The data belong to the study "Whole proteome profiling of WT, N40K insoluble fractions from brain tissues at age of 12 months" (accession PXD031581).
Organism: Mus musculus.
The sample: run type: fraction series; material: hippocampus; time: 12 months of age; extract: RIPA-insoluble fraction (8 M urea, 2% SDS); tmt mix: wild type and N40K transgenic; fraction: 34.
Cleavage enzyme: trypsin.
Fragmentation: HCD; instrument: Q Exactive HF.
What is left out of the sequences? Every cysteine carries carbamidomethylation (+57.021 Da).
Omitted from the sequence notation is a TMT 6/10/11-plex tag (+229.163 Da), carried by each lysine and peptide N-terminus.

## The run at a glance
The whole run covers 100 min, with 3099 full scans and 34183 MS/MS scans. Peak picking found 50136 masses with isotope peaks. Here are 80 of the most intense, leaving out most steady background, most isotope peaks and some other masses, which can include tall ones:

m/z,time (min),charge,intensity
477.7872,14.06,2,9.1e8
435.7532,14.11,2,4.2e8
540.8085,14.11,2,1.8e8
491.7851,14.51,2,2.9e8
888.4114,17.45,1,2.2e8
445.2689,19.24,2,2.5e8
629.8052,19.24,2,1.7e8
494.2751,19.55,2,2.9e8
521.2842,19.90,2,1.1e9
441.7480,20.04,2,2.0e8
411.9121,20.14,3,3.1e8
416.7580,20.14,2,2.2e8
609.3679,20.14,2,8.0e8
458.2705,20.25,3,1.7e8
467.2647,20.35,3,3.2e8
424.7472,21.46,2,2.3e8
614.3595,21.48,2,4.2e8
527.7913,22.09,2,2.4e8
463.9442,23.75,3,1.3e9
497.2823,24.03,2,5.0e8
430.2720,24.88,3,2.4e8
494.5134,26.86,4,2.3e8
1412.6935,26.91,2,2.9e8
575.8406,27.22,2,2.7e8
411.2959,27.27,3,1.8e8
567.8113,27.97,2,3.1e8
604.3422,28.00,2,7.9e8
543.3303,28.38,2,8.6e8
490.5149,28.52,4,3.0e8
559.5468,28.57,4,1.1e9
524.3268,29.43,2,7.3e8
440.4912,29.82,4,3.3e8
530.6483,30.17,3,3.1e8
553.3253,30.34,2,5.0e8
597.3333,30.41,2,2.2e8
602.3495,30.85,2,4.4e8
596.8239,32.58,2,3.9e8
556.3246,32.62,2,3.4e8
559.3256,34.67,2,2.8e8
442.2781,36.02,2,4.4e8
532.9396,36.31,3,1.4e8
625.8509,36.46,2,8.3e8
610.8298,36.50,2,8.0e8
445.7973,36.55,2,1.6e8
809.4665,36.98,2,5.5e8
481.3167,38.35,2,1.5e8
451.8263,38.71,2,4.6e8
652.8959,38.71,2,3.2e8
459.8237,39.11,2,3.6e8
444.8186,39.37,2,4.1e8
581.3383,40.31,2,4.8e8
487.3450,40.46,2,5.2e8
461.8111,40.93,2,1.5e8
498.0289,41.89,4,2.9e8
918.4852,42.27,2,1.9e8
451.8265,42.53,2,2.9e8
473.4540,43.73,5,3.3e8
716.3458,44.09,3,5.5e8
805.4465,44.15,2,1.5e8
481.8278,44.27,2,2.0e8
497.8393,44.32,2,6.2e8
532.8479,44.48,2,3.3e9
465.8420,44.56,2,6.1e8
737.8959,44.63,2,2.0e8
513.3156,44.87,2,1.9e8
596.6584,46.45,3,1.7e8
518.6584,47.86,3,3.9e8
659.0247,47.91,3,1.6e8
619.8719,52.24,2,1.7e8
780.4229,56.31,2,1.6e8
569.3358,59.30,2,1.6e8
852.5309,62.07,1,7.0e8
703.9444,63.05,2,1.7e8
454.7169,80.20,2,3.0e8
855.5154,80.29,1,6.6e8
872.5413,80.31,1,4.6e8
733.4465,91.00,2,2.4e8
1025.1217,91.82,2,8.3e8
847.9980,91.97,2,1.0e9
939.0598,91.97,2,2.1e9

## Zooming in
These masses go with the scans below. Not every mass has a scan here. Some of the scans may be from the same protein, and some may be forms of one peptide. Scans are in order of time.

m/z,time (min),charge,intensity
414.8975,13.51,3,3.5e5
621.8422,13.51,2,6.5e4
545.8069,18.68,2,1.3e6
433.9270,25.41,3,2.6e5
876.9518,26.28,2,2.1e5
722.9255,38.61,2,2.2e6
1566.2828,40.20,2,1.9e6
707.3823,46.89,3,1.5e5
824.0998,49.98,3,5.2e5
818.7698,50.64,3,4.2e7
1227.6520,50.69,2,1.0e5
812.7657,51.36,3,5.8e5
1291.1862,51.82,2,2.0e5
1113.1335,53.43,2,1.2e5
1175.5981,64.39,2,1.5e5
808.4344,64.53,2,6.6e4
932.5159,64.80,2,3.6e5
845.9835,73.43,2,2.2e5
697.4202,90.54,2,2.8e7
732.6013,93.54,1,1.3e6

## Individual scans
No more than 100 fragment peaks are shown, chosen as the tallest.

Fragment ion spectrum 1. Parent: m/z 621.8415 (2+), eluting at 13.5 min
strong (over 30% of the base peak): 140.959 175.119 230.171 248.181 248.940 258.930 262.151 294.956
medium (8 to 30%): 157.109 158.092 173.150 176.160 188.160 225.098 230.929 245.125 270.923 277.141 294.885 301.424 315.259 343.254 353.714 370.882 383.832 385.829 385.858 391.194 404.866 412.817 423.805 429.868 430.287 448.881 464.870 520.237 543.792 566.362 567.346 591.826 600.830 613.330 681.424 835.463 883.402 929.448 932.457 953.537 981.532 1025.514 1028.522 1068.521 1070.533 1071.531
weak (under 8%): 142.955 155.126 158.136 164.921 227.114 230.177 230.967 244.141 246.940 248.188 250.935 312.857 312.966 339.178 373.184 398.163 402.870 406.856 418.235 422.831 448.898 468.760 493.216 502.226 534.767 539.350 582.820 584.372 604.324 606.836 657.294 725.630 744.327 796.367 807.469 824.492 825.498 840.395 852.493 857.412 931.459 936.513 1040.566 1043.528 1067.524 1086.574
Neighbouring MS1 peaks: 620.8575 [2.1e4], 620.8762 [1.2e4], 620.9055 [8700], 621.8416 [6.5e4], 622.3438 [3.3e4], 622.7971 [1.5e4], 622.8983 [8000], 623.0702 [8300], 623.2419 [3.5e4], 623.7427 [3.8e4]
Interpretation: LSHREESR (0.99)
From: Ras-related protein Rab-18 (Rab18, P35293)
Peak assignments: 175.119 (y1 +R), 262.151 (y2 +S), 391.194 (y3 +E), 520.237 (y4 +E), 343.254 (b1 +L), 430.287 (b2 +S), 567.346 (b3 +H), 852.493 (b5 +RE), 981.532 (b6 +E), 157.109 (y1-H2O), 158.092 (y1-NH3), 244.141 (y2-H2O), 245.125 (y2-NH3), 373.184 (y3-H2O), 502.226 (y4-H2O), 796.367 (y6-NH3), 883.402 (y7-NH3), 353.714 (b4-NH3^2), 835.463 (b5-NH3), 418.235 (b5-NH3^2), 315.259 (a1), 539.350 (a3), 824.492 (a5), 953.537 (a6), 613.330 (precursor-NH3^2), 230.171 (whole tag), 825.498 (a5 iso1)

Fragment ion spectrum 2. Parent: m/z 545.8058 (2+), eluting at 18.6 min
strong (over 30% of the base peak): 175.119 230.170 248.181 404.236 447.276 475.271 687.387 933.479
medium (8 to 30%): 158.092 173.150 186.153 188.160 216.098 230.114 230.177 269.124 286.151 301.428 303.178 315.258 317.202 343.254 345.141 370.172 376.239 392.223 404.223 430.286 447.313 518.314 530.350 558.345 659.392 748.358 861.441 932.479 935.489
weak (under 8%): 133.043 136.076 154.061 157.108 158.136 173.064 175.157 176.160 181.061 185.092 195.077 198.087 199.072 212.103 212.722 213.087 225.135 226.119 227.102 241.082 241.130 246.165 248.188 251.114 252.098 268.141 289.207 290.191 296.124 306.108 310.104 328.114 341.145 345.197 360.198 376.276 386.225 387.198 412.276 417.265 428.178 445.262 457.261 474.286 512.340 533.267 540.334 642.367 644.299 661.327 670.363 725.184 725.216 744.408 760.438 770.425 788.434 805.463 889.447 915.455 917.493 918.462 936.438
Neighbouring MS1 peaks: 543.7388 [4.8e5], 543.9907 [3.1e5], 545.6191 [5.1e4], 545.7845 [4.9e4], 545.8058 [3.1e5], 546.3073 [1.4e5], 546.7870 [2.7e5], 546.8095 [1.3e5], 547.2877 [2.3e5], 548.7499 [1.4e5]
Interpretation: LSQETQR (0.99)
From: Krev interaction trapped protein 1 (Krit1, Q6S5J6)
Peak assignments: 175.119 (y1 +R), 303.178 (y2 +Q), 404.223 (y3 +T), 533.267 (y4 +E), 661.327 (y5 +Q), 748.358 (y6 +S), 343.254 (b1 +L), 430.286 (b2 +S), 558.345 (b3 +Q), 687.387 (b4 +E), 788.434 (b5 +T), 157.108 (y1-H2O), 158.092 (y1-NH3), 286.151 (y2-NH3), 387.198 (y3-NH3), 644.299 (y5-NH3), 412.276 (b2-H2O), 540.334 (b3-H2O), 670.363 (b4-NH3), 770.425 (b5-H2O), 315.258 (a1), 530.350 (a3), 659.392 (a4), 760.438 (a5), 345.141 (internal SQE), 230.170 (whole tag)

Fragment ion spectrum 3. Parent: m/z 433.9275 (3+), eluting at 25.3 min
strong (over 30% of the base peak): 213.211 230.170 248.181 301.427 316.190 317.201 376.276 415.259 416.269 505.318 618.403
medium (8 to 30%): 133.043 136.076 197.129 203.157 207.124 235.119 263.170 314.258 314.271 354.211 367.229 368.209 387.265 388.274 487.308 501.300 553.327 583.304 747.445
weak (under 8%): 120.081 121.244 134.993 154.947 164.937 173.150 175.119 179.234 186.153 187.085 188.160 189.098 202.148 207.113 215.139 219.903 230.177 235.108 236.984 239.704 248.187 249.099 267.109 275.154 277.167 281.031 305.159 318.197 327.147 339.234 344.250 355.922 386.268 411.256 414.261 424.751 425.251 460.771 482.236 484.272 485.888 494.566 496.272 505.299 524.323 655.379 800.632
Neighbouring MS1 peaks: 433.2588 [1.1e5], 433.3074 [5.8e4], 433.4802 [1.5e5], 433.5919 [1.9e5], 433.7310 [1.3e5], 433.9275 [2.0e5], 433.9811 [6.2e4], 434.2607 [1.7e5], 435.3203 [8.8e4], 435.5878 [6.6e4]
Interpretation: SVHELEK (0.85)
From: Myosin-9 (Myh9, Q8VDD5)
Peak assignments: 376.276 (y1 +K), 505.318 (y2 +E), 618.403 (y3 +L), 747.445 (y4 +E), 317.201 (b1 +S), 416.269 (b2 +V), 553.327 (b3 +H), 277.167 (b3^2), 487.308 (y2-H2O), 388.274 (a2), 230.170 (whole tag)

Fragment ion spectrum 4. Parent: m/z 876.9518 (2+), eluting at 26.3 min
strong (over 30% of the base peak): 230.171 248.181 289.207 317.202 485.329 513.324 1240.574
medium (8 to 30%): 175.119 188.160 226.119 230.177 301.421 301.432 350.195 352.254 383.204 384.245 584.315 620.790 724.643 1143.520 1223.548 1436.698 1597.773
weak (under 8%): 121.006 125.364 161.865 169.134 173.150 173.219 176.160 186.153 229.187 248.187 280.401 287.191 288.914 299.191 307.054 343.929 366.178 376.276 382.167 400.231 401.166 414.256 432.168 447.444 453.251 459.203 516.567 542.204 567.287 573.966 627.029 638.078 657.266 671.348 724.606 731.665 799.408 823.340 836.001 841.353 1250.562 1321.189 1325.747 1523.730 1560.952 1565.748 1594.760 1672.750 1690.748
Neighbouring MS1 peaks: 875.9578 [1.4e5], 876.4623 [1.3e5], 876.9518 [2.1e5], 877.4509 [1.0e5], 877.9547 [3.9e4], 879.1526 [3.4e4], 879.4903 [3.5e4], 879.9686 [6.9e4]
Interpretation: SPVPPSCQSPSPQR (0.99)
From: TANK-binding kinase 1-binding protein 1 (Tbkbp1, A2A9T0)
Peak assignments: 175.119 (y1 +R), 400.231 (y3 +PQ), 584.315 (y5 +PS), 671.348 (y6 +S), 799.408 (y7 +Q), 1143.520 (y10 +PSC), 1240.574 (y11 +P), 620.790 (y11^2), 1436.698 (y13 +PV), 317.202 (b1 +S), 414.256 (b2 +P), 513.324 (b3 +V), 383.204 (y3-NH3), 567.287 (y5-NH3), 1223.548 (y11-NH3), 289.207 (a1), 485.329 (a3), 226.119 (internal PQ), 657.266 (internal PPSCQS), 230.171 (whole tag)

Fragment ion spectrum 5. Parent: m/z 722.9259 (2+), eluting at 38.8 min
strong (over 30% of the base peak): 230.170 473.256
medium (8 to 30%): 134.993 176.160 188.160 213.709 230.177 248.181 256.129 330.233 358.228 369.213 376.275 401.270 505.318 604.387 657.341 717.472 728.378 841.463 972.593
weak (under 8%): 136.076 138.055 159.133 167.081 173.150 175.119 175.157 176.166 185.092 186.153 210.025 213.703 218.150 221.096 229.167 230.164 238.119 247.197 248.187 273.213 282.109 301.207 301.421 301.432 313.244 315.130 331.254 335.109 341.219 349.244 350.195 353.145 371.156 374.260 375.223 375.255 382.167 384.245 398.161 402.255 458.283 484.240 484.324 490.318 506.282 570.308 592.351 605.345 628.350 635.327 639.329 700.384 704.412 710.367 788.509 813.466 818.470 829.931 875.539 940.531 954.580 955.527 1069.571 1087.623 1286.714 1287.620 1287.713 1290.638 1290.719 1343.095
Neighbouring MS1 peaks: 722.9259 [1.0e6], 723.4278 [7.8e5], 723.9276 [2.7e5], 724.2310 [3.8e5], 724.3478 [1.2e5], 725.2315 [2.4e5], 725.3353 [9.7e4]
Interpretation: QDPSAIVEK (0.99)
From: Tumor necrosis factor receptor superfamily member 21 (Tnfrsf21, Q9EPU5)
Peak assignments: 376.275 (y1 +K), 505.318 (y2 +E), 604.387 (y3 +V), 717.472 (y4 +I), 788.509 (y5 +A), 875.539 (y6 +S), 972.593 (y7 +P), 1087.623 (y8 +D), 358.228 (b1 +Q), 473.256 (b2 +D), 570.308 (b3 +P), 657.341 (b4 +S), 728.378 (b5 +A), 841.463 (b6 +I), 940.531 (b7 +V), 1069.571 (b8 +E), 954.580 (y7-H2O), 639.329 (b4-H2O), 710.367 (b5-H2O), 330.233 (a1), 700.384 (a5), 813.466 (a6), 167.081 (internal PS-H2O), 185.092 (internal PS), 238.119 (internal PSA-H2O), 256.129 (internal PSA), 369.213 (internal PSAI), 371.156 (internal DPSA), 230.170 (whole tag)
Apparently also in the isolation window: ATPEIVDNK [z=2] - 402.255 (b2), 490.318 (y2), 605.345 (y3), 628.350 (b4), 704.412 (y4), 955.527 (b7)

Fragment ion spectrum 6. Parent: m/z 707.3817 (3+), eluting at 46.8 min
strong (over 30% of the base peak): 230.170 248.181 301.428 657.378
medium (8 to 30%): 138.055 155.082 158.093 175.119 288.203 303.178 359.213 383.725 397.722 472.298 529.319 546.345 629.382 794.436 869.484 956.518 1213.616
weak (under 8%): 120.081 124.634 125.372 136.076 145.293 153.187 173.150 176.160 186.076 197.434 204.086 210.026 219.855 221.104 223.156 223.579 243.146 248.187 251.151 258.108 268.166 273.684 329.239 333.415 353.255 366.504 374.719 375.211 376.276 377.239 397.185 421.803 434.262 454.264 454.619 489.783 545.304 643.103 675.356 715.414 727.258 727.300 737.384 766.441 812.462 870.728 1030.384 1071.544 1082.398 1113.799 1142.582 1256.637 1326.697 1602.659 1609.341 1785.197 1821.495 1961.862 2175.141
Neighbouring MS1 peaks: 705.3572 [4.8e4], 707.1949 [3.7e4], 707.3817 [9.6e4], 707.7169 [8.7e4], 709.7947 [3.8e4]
Interpretation: ELGQHLAADSGPGLIEQR (0.99)
From: GTP-binding protein 8 (Gtpbp8, Q9CY28)
Peak assignments: 175.119 (y1 +R), 303.178 (y2 +Q), 545.304 (y4 +IE), 715.414 (y6 +GL), 812.462 (y7 +P), 869.484 (y8 +G), 956.518 (y9 +S), 1071.544 (y10 +D), 1142.582 (y11 +A), 1213.616 (y12 +A), 1326.697 (y13 +L), 359.213 (b1 +E), 472.298 (b2 +L), 529.319 (b3 +G), 657.378 (b4 +Q), 794.436 (b5 +H), 397.722 (b5^2), 454.264 (b6^2 +L), 489.783 (b7^2 +A), 158.093 (y1-NH3), 629.382 (a4), 766.441 (a5), 155.082 (internal GP), 223.156 (internal HL-CO), 251.151 (internal HL), 258.108 (internal EQ), 268.166 (internal PGL), 230.170 (whole tag)

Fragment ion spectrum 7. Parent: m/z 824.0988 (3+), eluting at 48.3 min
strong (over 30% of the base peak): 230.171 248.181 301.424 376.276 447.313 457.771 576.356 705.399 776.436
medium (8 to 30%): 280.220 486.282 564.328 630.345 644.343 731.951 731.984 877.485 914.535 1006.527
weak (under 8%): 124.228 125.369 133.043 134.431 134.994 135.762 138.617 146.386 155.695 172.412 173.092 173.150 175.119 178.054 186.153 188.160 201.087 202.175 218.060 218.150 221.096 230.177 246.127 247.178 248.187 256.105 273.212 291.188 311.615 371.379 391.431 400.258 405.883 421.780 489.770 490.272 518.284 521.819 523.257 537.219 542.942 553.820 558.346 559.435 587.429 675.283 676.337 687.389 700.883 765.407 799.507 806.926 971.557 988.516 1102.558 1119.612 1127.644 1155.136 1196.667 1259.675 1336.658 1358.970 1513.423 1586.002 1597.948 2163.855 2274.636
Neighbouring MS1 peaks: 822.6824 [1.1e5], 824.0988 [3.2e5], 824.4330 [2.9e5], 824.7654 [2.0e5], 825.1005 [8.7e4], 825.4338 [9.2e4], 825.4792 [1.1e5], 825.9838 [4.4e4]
Interpretation: KM(ox)EDGVGCLETAEEAK (0.99)
From: Myosin-9 (Myh9, Q8VDD5)
Peak assignments: 376.276 (y1 +K), 447.313 (y2 +A), 576.356 (y3 +E), 705.399 (y4 +E), 776.436 (y5 +A), 877.485 (y6 +T), 1006.527 (y7 +E), 1119.612 (y8 +L), 1336.658 (y10 +GC), 587.429 (b1 +K), 489.770 (b4^2 +M(ox)ED), 518.284 (b5^2 +G), 676.337 (b8^2 +VGC), 558.346 (y3-H2O), 687.389 (y4-H2O), 988.516 (y7-H2O), 799.507 (b3-CH4SO), 914.535 (b4-CH4SO), 971.557 (b5-CH4SO), 1127.644 (b7-CH4SO), 559.435 (a1), 133.043 (C(cam) immonium), 230.171 (whole tag), 490.272 (b4^2 iso1)

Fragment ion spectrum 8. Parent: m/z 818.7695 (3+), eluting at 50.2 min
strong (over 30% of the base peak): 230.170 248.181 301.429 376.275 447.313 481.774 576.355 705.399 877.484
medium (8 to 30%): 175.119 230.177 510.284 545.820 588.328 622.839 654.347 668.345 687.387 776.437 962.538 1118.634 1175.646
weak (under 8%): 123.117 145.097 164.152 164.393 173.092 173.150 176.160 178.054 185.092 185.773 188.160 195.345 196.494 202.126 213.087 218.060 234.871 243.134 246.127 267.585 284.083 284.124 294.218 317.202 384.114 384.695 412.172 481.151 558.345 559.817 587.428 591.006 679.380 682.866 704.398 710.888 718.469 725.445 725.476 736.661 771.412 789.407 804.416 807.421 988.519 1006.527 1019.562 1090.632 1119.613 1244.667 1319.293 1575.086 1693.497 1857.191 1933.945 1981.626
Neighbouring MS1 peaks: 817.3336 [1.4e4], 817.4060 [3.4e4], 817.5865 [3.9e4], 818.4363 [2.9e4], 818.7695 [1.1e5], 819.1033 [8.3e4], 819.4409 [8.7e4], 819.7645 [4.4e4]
Relative to scan 7, this peptide measures about 15.99 Da lighter. Shared peaks include that scan's y1, y2, y3, y4, y5, y6, y7 and y8. Shifted by that mass, divided by the ion's charge: scan 7's b4^2 to 481.774, b5^2 to 510.284, b8^2 to 668.345.
Interpretation: KMEDGVGCLETAEEAK (0.99)
From: Myosin-9 (Myh9, Q8VDD5)
Peak assignments: 376.275 (y1 +K), 447.313 (y2 +A), 576.355 (y3 +E), 705.399 (y4 +E), 776.437 (y5 +A), 877.484 (y6 +T), 1006.527 (y7 +E), 1119.613 (y8 +L), 587.428 (b1 +K), 294.218 (b1^2), 718.469 (b2 +M), 962.538 (b4 +ED), 481.774 (b4^2), 1019.562 (b5 +G), 510.284 (b5^2), 1118.634 (b6 +V), 559.817 (b6^2), 1175.646 (b7 +G), 588.328 (b7^2), 668.345 (b8^2 +C), 789.407 (b10^2 +LE), 558.345 (y3-H2O), 687.387 (y4-H2O), 988.519 (y7-H2O), 1090.632 (a6), 145.097 (internal TA-CO), 173.092 (internal TA), 218.060 (internal GC), 243.134 (internal LE), 230.170 (whole tag)

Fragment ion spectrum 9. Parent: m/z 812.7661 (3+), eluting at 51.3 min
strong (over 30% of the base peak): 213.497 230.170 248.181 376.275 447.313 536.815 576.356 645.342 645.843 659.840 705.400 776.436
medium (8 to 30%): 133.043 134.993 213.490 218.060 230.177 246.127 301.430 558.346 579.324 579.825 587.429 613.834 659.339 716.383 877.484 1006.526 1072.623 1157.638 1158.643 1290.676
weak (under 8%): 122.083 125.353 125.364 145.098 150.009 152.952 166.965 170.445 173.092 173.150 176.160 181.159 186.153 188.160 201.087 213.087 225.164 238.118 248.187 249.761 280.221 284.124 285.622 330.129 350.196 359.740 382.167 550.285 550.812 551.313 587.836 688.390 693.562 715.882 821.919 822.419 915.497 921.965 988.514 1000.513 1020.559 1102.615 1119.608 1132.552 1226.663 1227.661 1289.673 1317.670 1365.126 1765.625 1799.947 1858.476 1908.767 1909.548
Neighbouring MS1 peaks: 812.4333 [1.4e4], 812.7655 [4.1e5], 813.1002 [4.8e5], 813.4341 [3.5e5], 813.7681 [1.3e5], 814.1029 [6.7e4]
Relative to scan 8, the neutral mass is about 18.01 Da lighter. Recurring here: that scan's y1, y2, y3, y4, y5, y6, y7 and y8. Shifted by that mass, divided by the ion's charge: that scan's b6^2 to 550.812, b7 to 1157.638, b7^2 to 579.324, b8^2 to 659.339.
Interpretation: KMED(-h2o)GVGCLETAEEAK (0.75); KME(-h2o)DGVGCLETAEEAK (0.15)
From: Myosin-9 (Myh9, Q8VDD5)
Peak assignments, taking the likeliest candidate: 376.275 (y1 +K), 447.313 (y2 +A), 576.356 (y3 +E), 705.400 (y4 +E), 776.436 (y5 +A), 877.484 (y6 +T), 1006.526 (y7 +E), 1119.608 (y8 +L), 587.429 (b1 +K), 359.740 (b2^2 +M), 550.812 (b6^2), 1157.638 (b7 +G), 579.324 (b7^2), 1317.670 (b8 +C), 659.339 (b8^2), 715.882 (b9^2 +L), 558.346 (y3-H2O), 988.514 (y7-H2O), 821.919 (b11-H2O^2), 822.419 (b11-NH3^2), 921.965 (b13-H2O^2), 1289.673 (a8), 330.129 (internal AEE), 133.043 (C(cam) immonium), 230.170 (whole tag), 551.313 (b6^2 iso1), 579.825 (b7^2 iso1), 1158.643 (b7 iso1)

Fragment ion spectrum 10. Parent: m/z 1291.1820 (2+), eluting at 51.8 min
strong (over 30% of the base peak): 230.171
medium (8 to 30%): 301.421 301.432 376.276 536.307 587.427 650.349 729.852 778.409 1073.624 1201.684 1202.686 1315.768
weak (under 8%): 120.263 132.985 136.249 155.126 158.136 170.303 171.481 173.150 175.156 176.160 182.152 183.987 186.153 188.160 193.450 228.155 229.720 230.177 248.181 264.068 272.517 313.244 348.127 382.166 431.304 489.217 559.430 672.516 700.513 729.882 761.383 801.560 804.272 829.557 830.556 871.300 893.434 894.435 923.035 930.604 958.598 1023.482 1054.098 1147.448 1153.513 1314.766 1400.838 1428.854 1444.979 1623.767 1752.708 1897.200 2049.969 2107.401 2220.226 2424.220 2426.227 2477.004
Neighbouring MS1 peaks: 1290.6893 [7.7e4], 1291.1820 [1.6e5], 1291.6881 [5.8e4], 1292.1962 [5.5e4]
Interpretation: KLEEDQ(deam)IIMEDQNCK (0.70); KLEEDQIIMEDQNCK with an M+1 precursor (0.15)
From: Myosin-9 (Myh9, Q8VDD5)
Peak assignments, taking the likeliest candidate: 376.276 (y1 +K), 536.307 (y2 +C), 650.349 (y3 +N), 778.409 (y4 +Q), 893.434 (y5 +D), 1153.513 (y7 +ME), 1623.767 (y11), 587.427 (b1 +K), 700.513 (b2 +L), 829.557 (b3 +E), 958.598 (b4 +E), 1073.624 (b5 +D), 761.383 (y4-NH3), 559.430 (a1), 672.516 (a2), 801.560 (a3), 930.604 (a4), 230.171 (whole tag)

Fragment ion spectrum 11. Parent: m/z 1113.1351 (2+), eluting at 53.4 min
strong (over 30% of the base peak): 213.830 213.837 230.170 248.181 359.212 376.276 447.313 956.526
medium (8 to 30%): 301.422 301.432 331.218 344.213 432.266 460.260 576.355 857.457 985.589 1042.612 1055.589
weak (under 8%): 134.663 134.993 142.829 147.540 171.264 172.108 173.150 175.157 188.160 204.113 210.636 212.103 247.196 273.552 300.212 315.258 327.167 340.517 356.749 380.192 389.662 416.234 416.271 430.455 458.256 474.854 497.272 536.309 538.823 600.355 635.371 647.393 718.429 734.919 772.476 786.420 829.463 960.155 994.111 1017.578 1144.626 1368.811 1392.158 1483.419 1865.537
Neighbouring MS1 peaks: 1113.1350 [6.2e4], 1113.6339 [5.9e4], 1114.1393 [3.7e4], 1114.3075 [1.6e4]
Interpretation: ETPAGTAVVQGPGLAAEAK (0.99)
From: Death-inducer obliterator 1 (Dido1, Q8C9B9)
Peak assignments: 376.276 (y1 +K), 447.313 (y2 +A), 576.355 (y3 +E), 647.393 (y4 +A), 718.429 (y5 +A), 985.589 (y8 +PGL), 1042.612 (y9 +G), 635.371 (y11^2 +VQ), 1368.811 (y12 +V), 359.212 (b1 +E), 460.260 (b2 +T), 786.420 (b6), 857.457 (b7 +A), 956.526 (b8 +V), 1055.589 (b9 +V), 331.218 (a1), 432.266 (a2), 829.463 (a7), 212.103 (internal GPG), 327.167 (internal TPAG), 497.272 (internal PAGTAV), 230.170 (whole tag)

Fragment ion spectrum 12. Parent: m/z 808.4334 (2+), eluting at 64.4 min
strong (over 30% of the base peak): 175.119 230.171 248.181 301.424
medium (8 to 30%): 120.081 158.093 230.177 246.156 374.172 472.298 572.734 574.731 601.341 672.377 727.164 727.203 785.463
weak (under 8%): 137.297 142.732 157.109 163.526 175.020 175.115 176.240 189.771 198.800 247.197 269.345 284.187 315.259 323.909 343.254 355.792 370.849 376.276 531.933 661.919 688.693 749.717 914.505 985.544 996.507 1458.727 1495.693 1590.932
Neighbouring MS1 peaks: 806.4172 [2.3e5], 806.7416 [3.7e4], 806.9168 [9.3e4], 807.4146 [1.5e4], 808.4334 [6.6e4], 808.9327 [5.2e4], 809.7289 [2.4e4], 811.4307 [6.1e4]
Interpretation: LEEALEAAQGEAR (0.99)
From: TANK-binding kinase 1-binding protein 1 (Tbkbp1, A2A9T0)
Peak assignments: 175.119 (y1 +R), 246.156 (y2 +A), 343.254 (b1 +L), 472.298 (b2 +E), 601.341 (b3 +E), 672.377 (b4 +A), 785.463 (b5 +L), 914.505 (b6 +E), 985.544 (b7 +A), 157.109 (y1-H2O), 158.093 (y1-NH3), 315.259 (a1), 230.171 (whole tag)

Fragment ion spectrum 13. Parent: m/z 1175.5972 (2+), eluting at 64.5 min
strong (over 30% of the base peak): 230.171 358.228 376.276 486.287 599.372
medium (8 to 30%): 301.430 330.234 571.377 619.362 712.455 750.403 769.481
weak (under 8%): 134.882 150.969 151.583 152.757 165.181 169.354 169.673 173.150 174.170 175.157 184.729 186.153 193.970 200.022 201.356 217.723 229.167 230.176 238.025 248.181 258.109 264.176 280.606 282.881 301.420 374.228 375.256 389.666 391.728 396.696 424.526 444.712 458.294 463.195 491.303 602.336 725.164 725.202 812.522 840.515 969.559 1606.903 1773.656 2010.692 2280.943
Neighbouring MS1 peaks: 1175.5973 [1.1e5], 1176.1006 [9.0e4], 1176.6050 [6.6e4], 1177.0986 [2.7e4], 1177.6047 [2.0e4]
Interpretation: QQLLGAEEQMQDMQDK (0.99)
From: Coiled-coil domain-containing protein 136 (Ccdc136, Q3TVA9)
Peak assignments: 376.276 (y1 +K), 491.303 (y2 +D), 619.362 (y3 +Q), 750.403 (y4 +M), 358.228 (b1 +Q), 486.287 (b2 +Q), 599.372 (b3 +L), 712.455 (b4 +L), 769.481 (b5 +G), 840.515 (b6 +A), 969.559 (b7 +E), 602.336 (y3-NH3), 330.234 (a1), 458.294 (a2), 571.377 (a3), 812.522 (a6), 258.109 (internal EQ), 230.171 (whole tag)

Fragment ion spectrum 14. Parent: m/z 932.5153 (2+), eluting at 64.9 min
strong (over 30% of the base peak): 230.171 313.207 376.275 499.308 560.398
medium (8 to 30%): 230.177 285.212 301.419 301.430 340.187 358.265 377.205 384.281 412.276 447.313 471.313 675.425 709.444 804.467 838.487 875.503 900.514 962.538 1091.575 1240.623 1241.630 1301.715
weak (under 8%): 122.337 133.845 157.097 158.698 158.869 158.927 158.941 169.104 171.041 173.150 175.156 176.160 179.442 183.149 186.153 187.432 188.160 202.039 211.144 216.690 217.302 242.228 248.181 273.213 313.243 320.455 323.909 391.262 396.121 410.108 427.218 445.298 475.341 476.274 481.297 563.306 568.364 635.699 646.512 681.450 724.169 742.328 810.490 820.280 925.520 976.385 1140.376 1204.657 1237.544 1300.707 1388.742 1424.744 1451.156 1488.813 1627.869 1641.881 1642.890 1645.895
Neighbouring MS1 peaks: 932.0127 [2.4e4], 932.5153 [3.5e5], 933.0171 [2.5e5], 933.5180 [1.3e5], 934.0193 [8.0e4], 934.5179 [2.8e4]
Interpretation: M(ox)VSPIESAEDLAK (0.99)
From: Glutamate receptor 3 (Gria3, Q9Z2W9) (or a close relative)
Peak assignments: 376.275 (y1 +K), 447.313 (y2 +A), 560.398 (y3 +L), 675.425 (y4 +D), 804.467 (y5 +E), 875.503 (y6 +A), 962.538 (y7 +S), 1091.575 (y8 +E), 1204.657 (y9 +I), 1301.715 (y10 +P), 1388.742 (y11 +S), 377.205 (b1 +M(ox)), 476.274 (b2 +V), 563.306 (b3 +S), 358.265 (y1-H2O), 412.276 (b2-CH4SO), 499.308 (b3-CH4SO), 709.444 (b5-CH4SO), 838.487 (b6-CH4SO), 925.520 (b7-CH4SO), 1240.623 (b10-CH4SO), 1424.744 (b12-CH4SO), 900.514 (precursor-CH4SO^2), 340.187 (internal PIE), 427.218 (internal SPIE), 230.171 (whole tag), 1241.630 (b10-CH4SO iso1)

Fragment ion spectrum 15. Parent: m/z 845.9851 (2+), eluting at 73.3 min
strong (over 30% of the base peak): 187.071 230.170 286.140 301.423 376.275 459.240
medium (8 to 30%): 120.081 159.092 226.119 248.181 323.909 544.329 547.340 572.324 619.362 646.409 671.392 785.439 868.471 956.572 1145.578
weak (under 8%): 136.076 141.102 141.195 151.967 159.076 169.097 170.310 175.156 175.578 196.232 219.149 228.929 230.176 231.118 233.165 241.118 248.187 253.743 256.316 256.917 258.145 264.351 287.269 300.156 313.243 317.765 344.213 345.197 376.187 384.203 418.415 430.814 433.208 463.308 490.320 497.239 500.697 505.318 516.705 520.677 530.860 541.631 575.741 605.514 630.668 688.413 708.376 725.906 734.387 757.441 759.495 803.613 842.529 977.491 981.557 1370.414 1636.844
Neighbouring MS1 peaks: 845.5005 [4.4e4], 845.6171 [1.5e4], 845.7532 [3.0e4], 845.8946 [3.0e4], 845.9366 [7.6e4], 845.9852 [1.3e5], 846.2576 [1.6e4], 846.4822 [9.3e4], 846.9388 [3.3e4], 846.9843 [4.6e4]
Interpretation: NDIVNM(ox)LVGNK (0.99)
From: Ras-related protein Rab-18 (Rab18, P35293)
Peak assignments: 376.275 (y1 +K), 490.320 (y2 +N), 547.340 (y3 +G), 646.409 (y4 +V), 759.495 (y5 +L), 344.213 (b1 +N), 459.240 (b2 +D), 572.324 (b3 +I), 671.392 (b4 +V), 785.439 (b5 +N), 842.529 (y6-CH4SO), 956.572 (y7-CH4SO), 868.471 (b6-CH4SO), 981.557 (b7-CH4SO), 544.329 (a3), 757.441 (a5), 230.170 (whole tag)

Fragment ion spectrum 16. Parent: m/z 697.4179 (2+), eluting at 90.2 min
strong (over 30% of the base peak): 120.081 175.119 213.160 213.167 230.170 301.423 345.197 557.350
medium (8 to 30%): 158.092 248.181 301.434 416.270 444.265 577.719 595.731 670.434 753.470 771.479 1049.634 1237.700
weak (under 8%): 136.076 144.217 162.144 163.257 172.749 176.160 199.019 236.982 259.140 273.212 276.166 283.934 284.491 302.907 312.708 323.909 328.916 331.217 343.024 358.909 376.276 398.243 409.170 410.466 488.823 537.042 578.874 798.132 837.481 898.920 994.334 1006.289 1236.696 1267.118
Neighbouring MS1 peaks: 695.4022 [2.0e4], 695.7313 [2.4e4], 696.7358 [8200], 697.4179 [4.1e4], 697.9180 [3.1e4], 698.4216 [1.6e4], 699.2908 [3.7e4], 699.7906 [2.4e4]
Interpretation: DVLLTFVTTR (0.99)
From: Protein FAM234B (Fam234b, Q8BYI8)
Peak assignments: 175.119 (y1 +R), 276.166 (y2 +T), 837.481 (y7), 1049.634 (y9 +VL), 345.197 (b1 +D), 444.265 (b2 +V), 557.350 (b3 +L), 670.434 (b4 +L), 771.479 (b5 +T), 158.092 (y1-NH3), 259.140 (y2-NH3), 753.470 (b5-H2O), 416.270 (a2), 213.160 (internal VL), 120.081 (F immonium), 230.170 (whole tag)

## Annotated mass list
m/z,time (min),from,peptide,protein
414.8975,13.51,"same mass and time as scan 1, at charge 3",LSHREESR,Rab18
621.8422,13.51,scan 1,LSHREESR,Rab18
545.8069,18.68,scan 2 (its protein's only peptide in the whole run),LSQETQR,Krit1 (rests on one peptide)
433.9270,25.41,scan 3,SVHELEK,Myh9
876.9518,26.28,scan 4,SPVPPSCQSPSPQR,Tbkbp1
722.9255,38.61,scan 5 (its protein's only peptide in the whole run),QDPSAIVEK,Tnfrsf21 (rests on one peptide)
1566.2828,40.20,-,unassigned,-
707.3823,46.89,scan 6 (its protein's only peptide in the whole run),ELGQHLAADSGPGLIEQR,Gtpbp8 (rests on one peptide)
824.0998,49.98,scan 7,KM(ox)EDGVGCLETAEEAK,Myh9
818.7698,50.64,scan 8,KMEDGVGCLETAEEAK,Myh9
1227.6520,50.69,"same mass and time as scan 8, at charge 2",KMEDGVGCLETAEEAK,Myh9
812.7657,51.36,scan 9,KMED(-h2o)GVGCLETAEEAK (site uncertain),Myh9
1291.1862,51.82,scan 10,KLEEDQ(deam)IIMEDQNCK (uncertain),Myh9
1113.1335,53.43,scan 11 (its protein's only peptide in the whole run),ETPAGTAVVQGPGLAAEAK,Dido1 (rests on one peptide)
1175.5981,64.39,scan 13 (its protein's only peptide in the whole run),QQLLGAEEQMQDMQDK,Ccdc136 (rests on one peptide)
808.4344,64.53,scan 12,LEEALEAAQGEAR,Tbkbp1
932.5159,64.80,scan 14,M(ox)VSPIESAEDLAK,Gria3 (or a close relative)
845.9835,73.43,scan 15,NDIVNM(ox)LVGNK,Rab18
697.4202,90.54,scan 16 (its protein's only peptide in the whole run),DVLLTFVTTR,Fam234b (rests on one peptide)
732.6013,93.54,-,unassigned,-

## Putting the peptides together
- Scans 1 and 15: 2 peptides of Ras-related protein Rab-18 (Rab18, P35293). These scans cover residues 113-123 and 187-194 of its 206 residues.
- Scans 3, 7, 8, 9 and 10: 3 peptides of Myosin-9 (Myh9, Q8VDD5). These scans cover residues 975-989, 1372-1387 and 1519-1525 of its 1960 residues.
- Scans 4 and 12: 2 peptides of TANK-binding kinase 1-binding protein 1 (Tbkbp1, A2A9T0). These scans cover residues 230-242 and 400-413 of its 611 residues.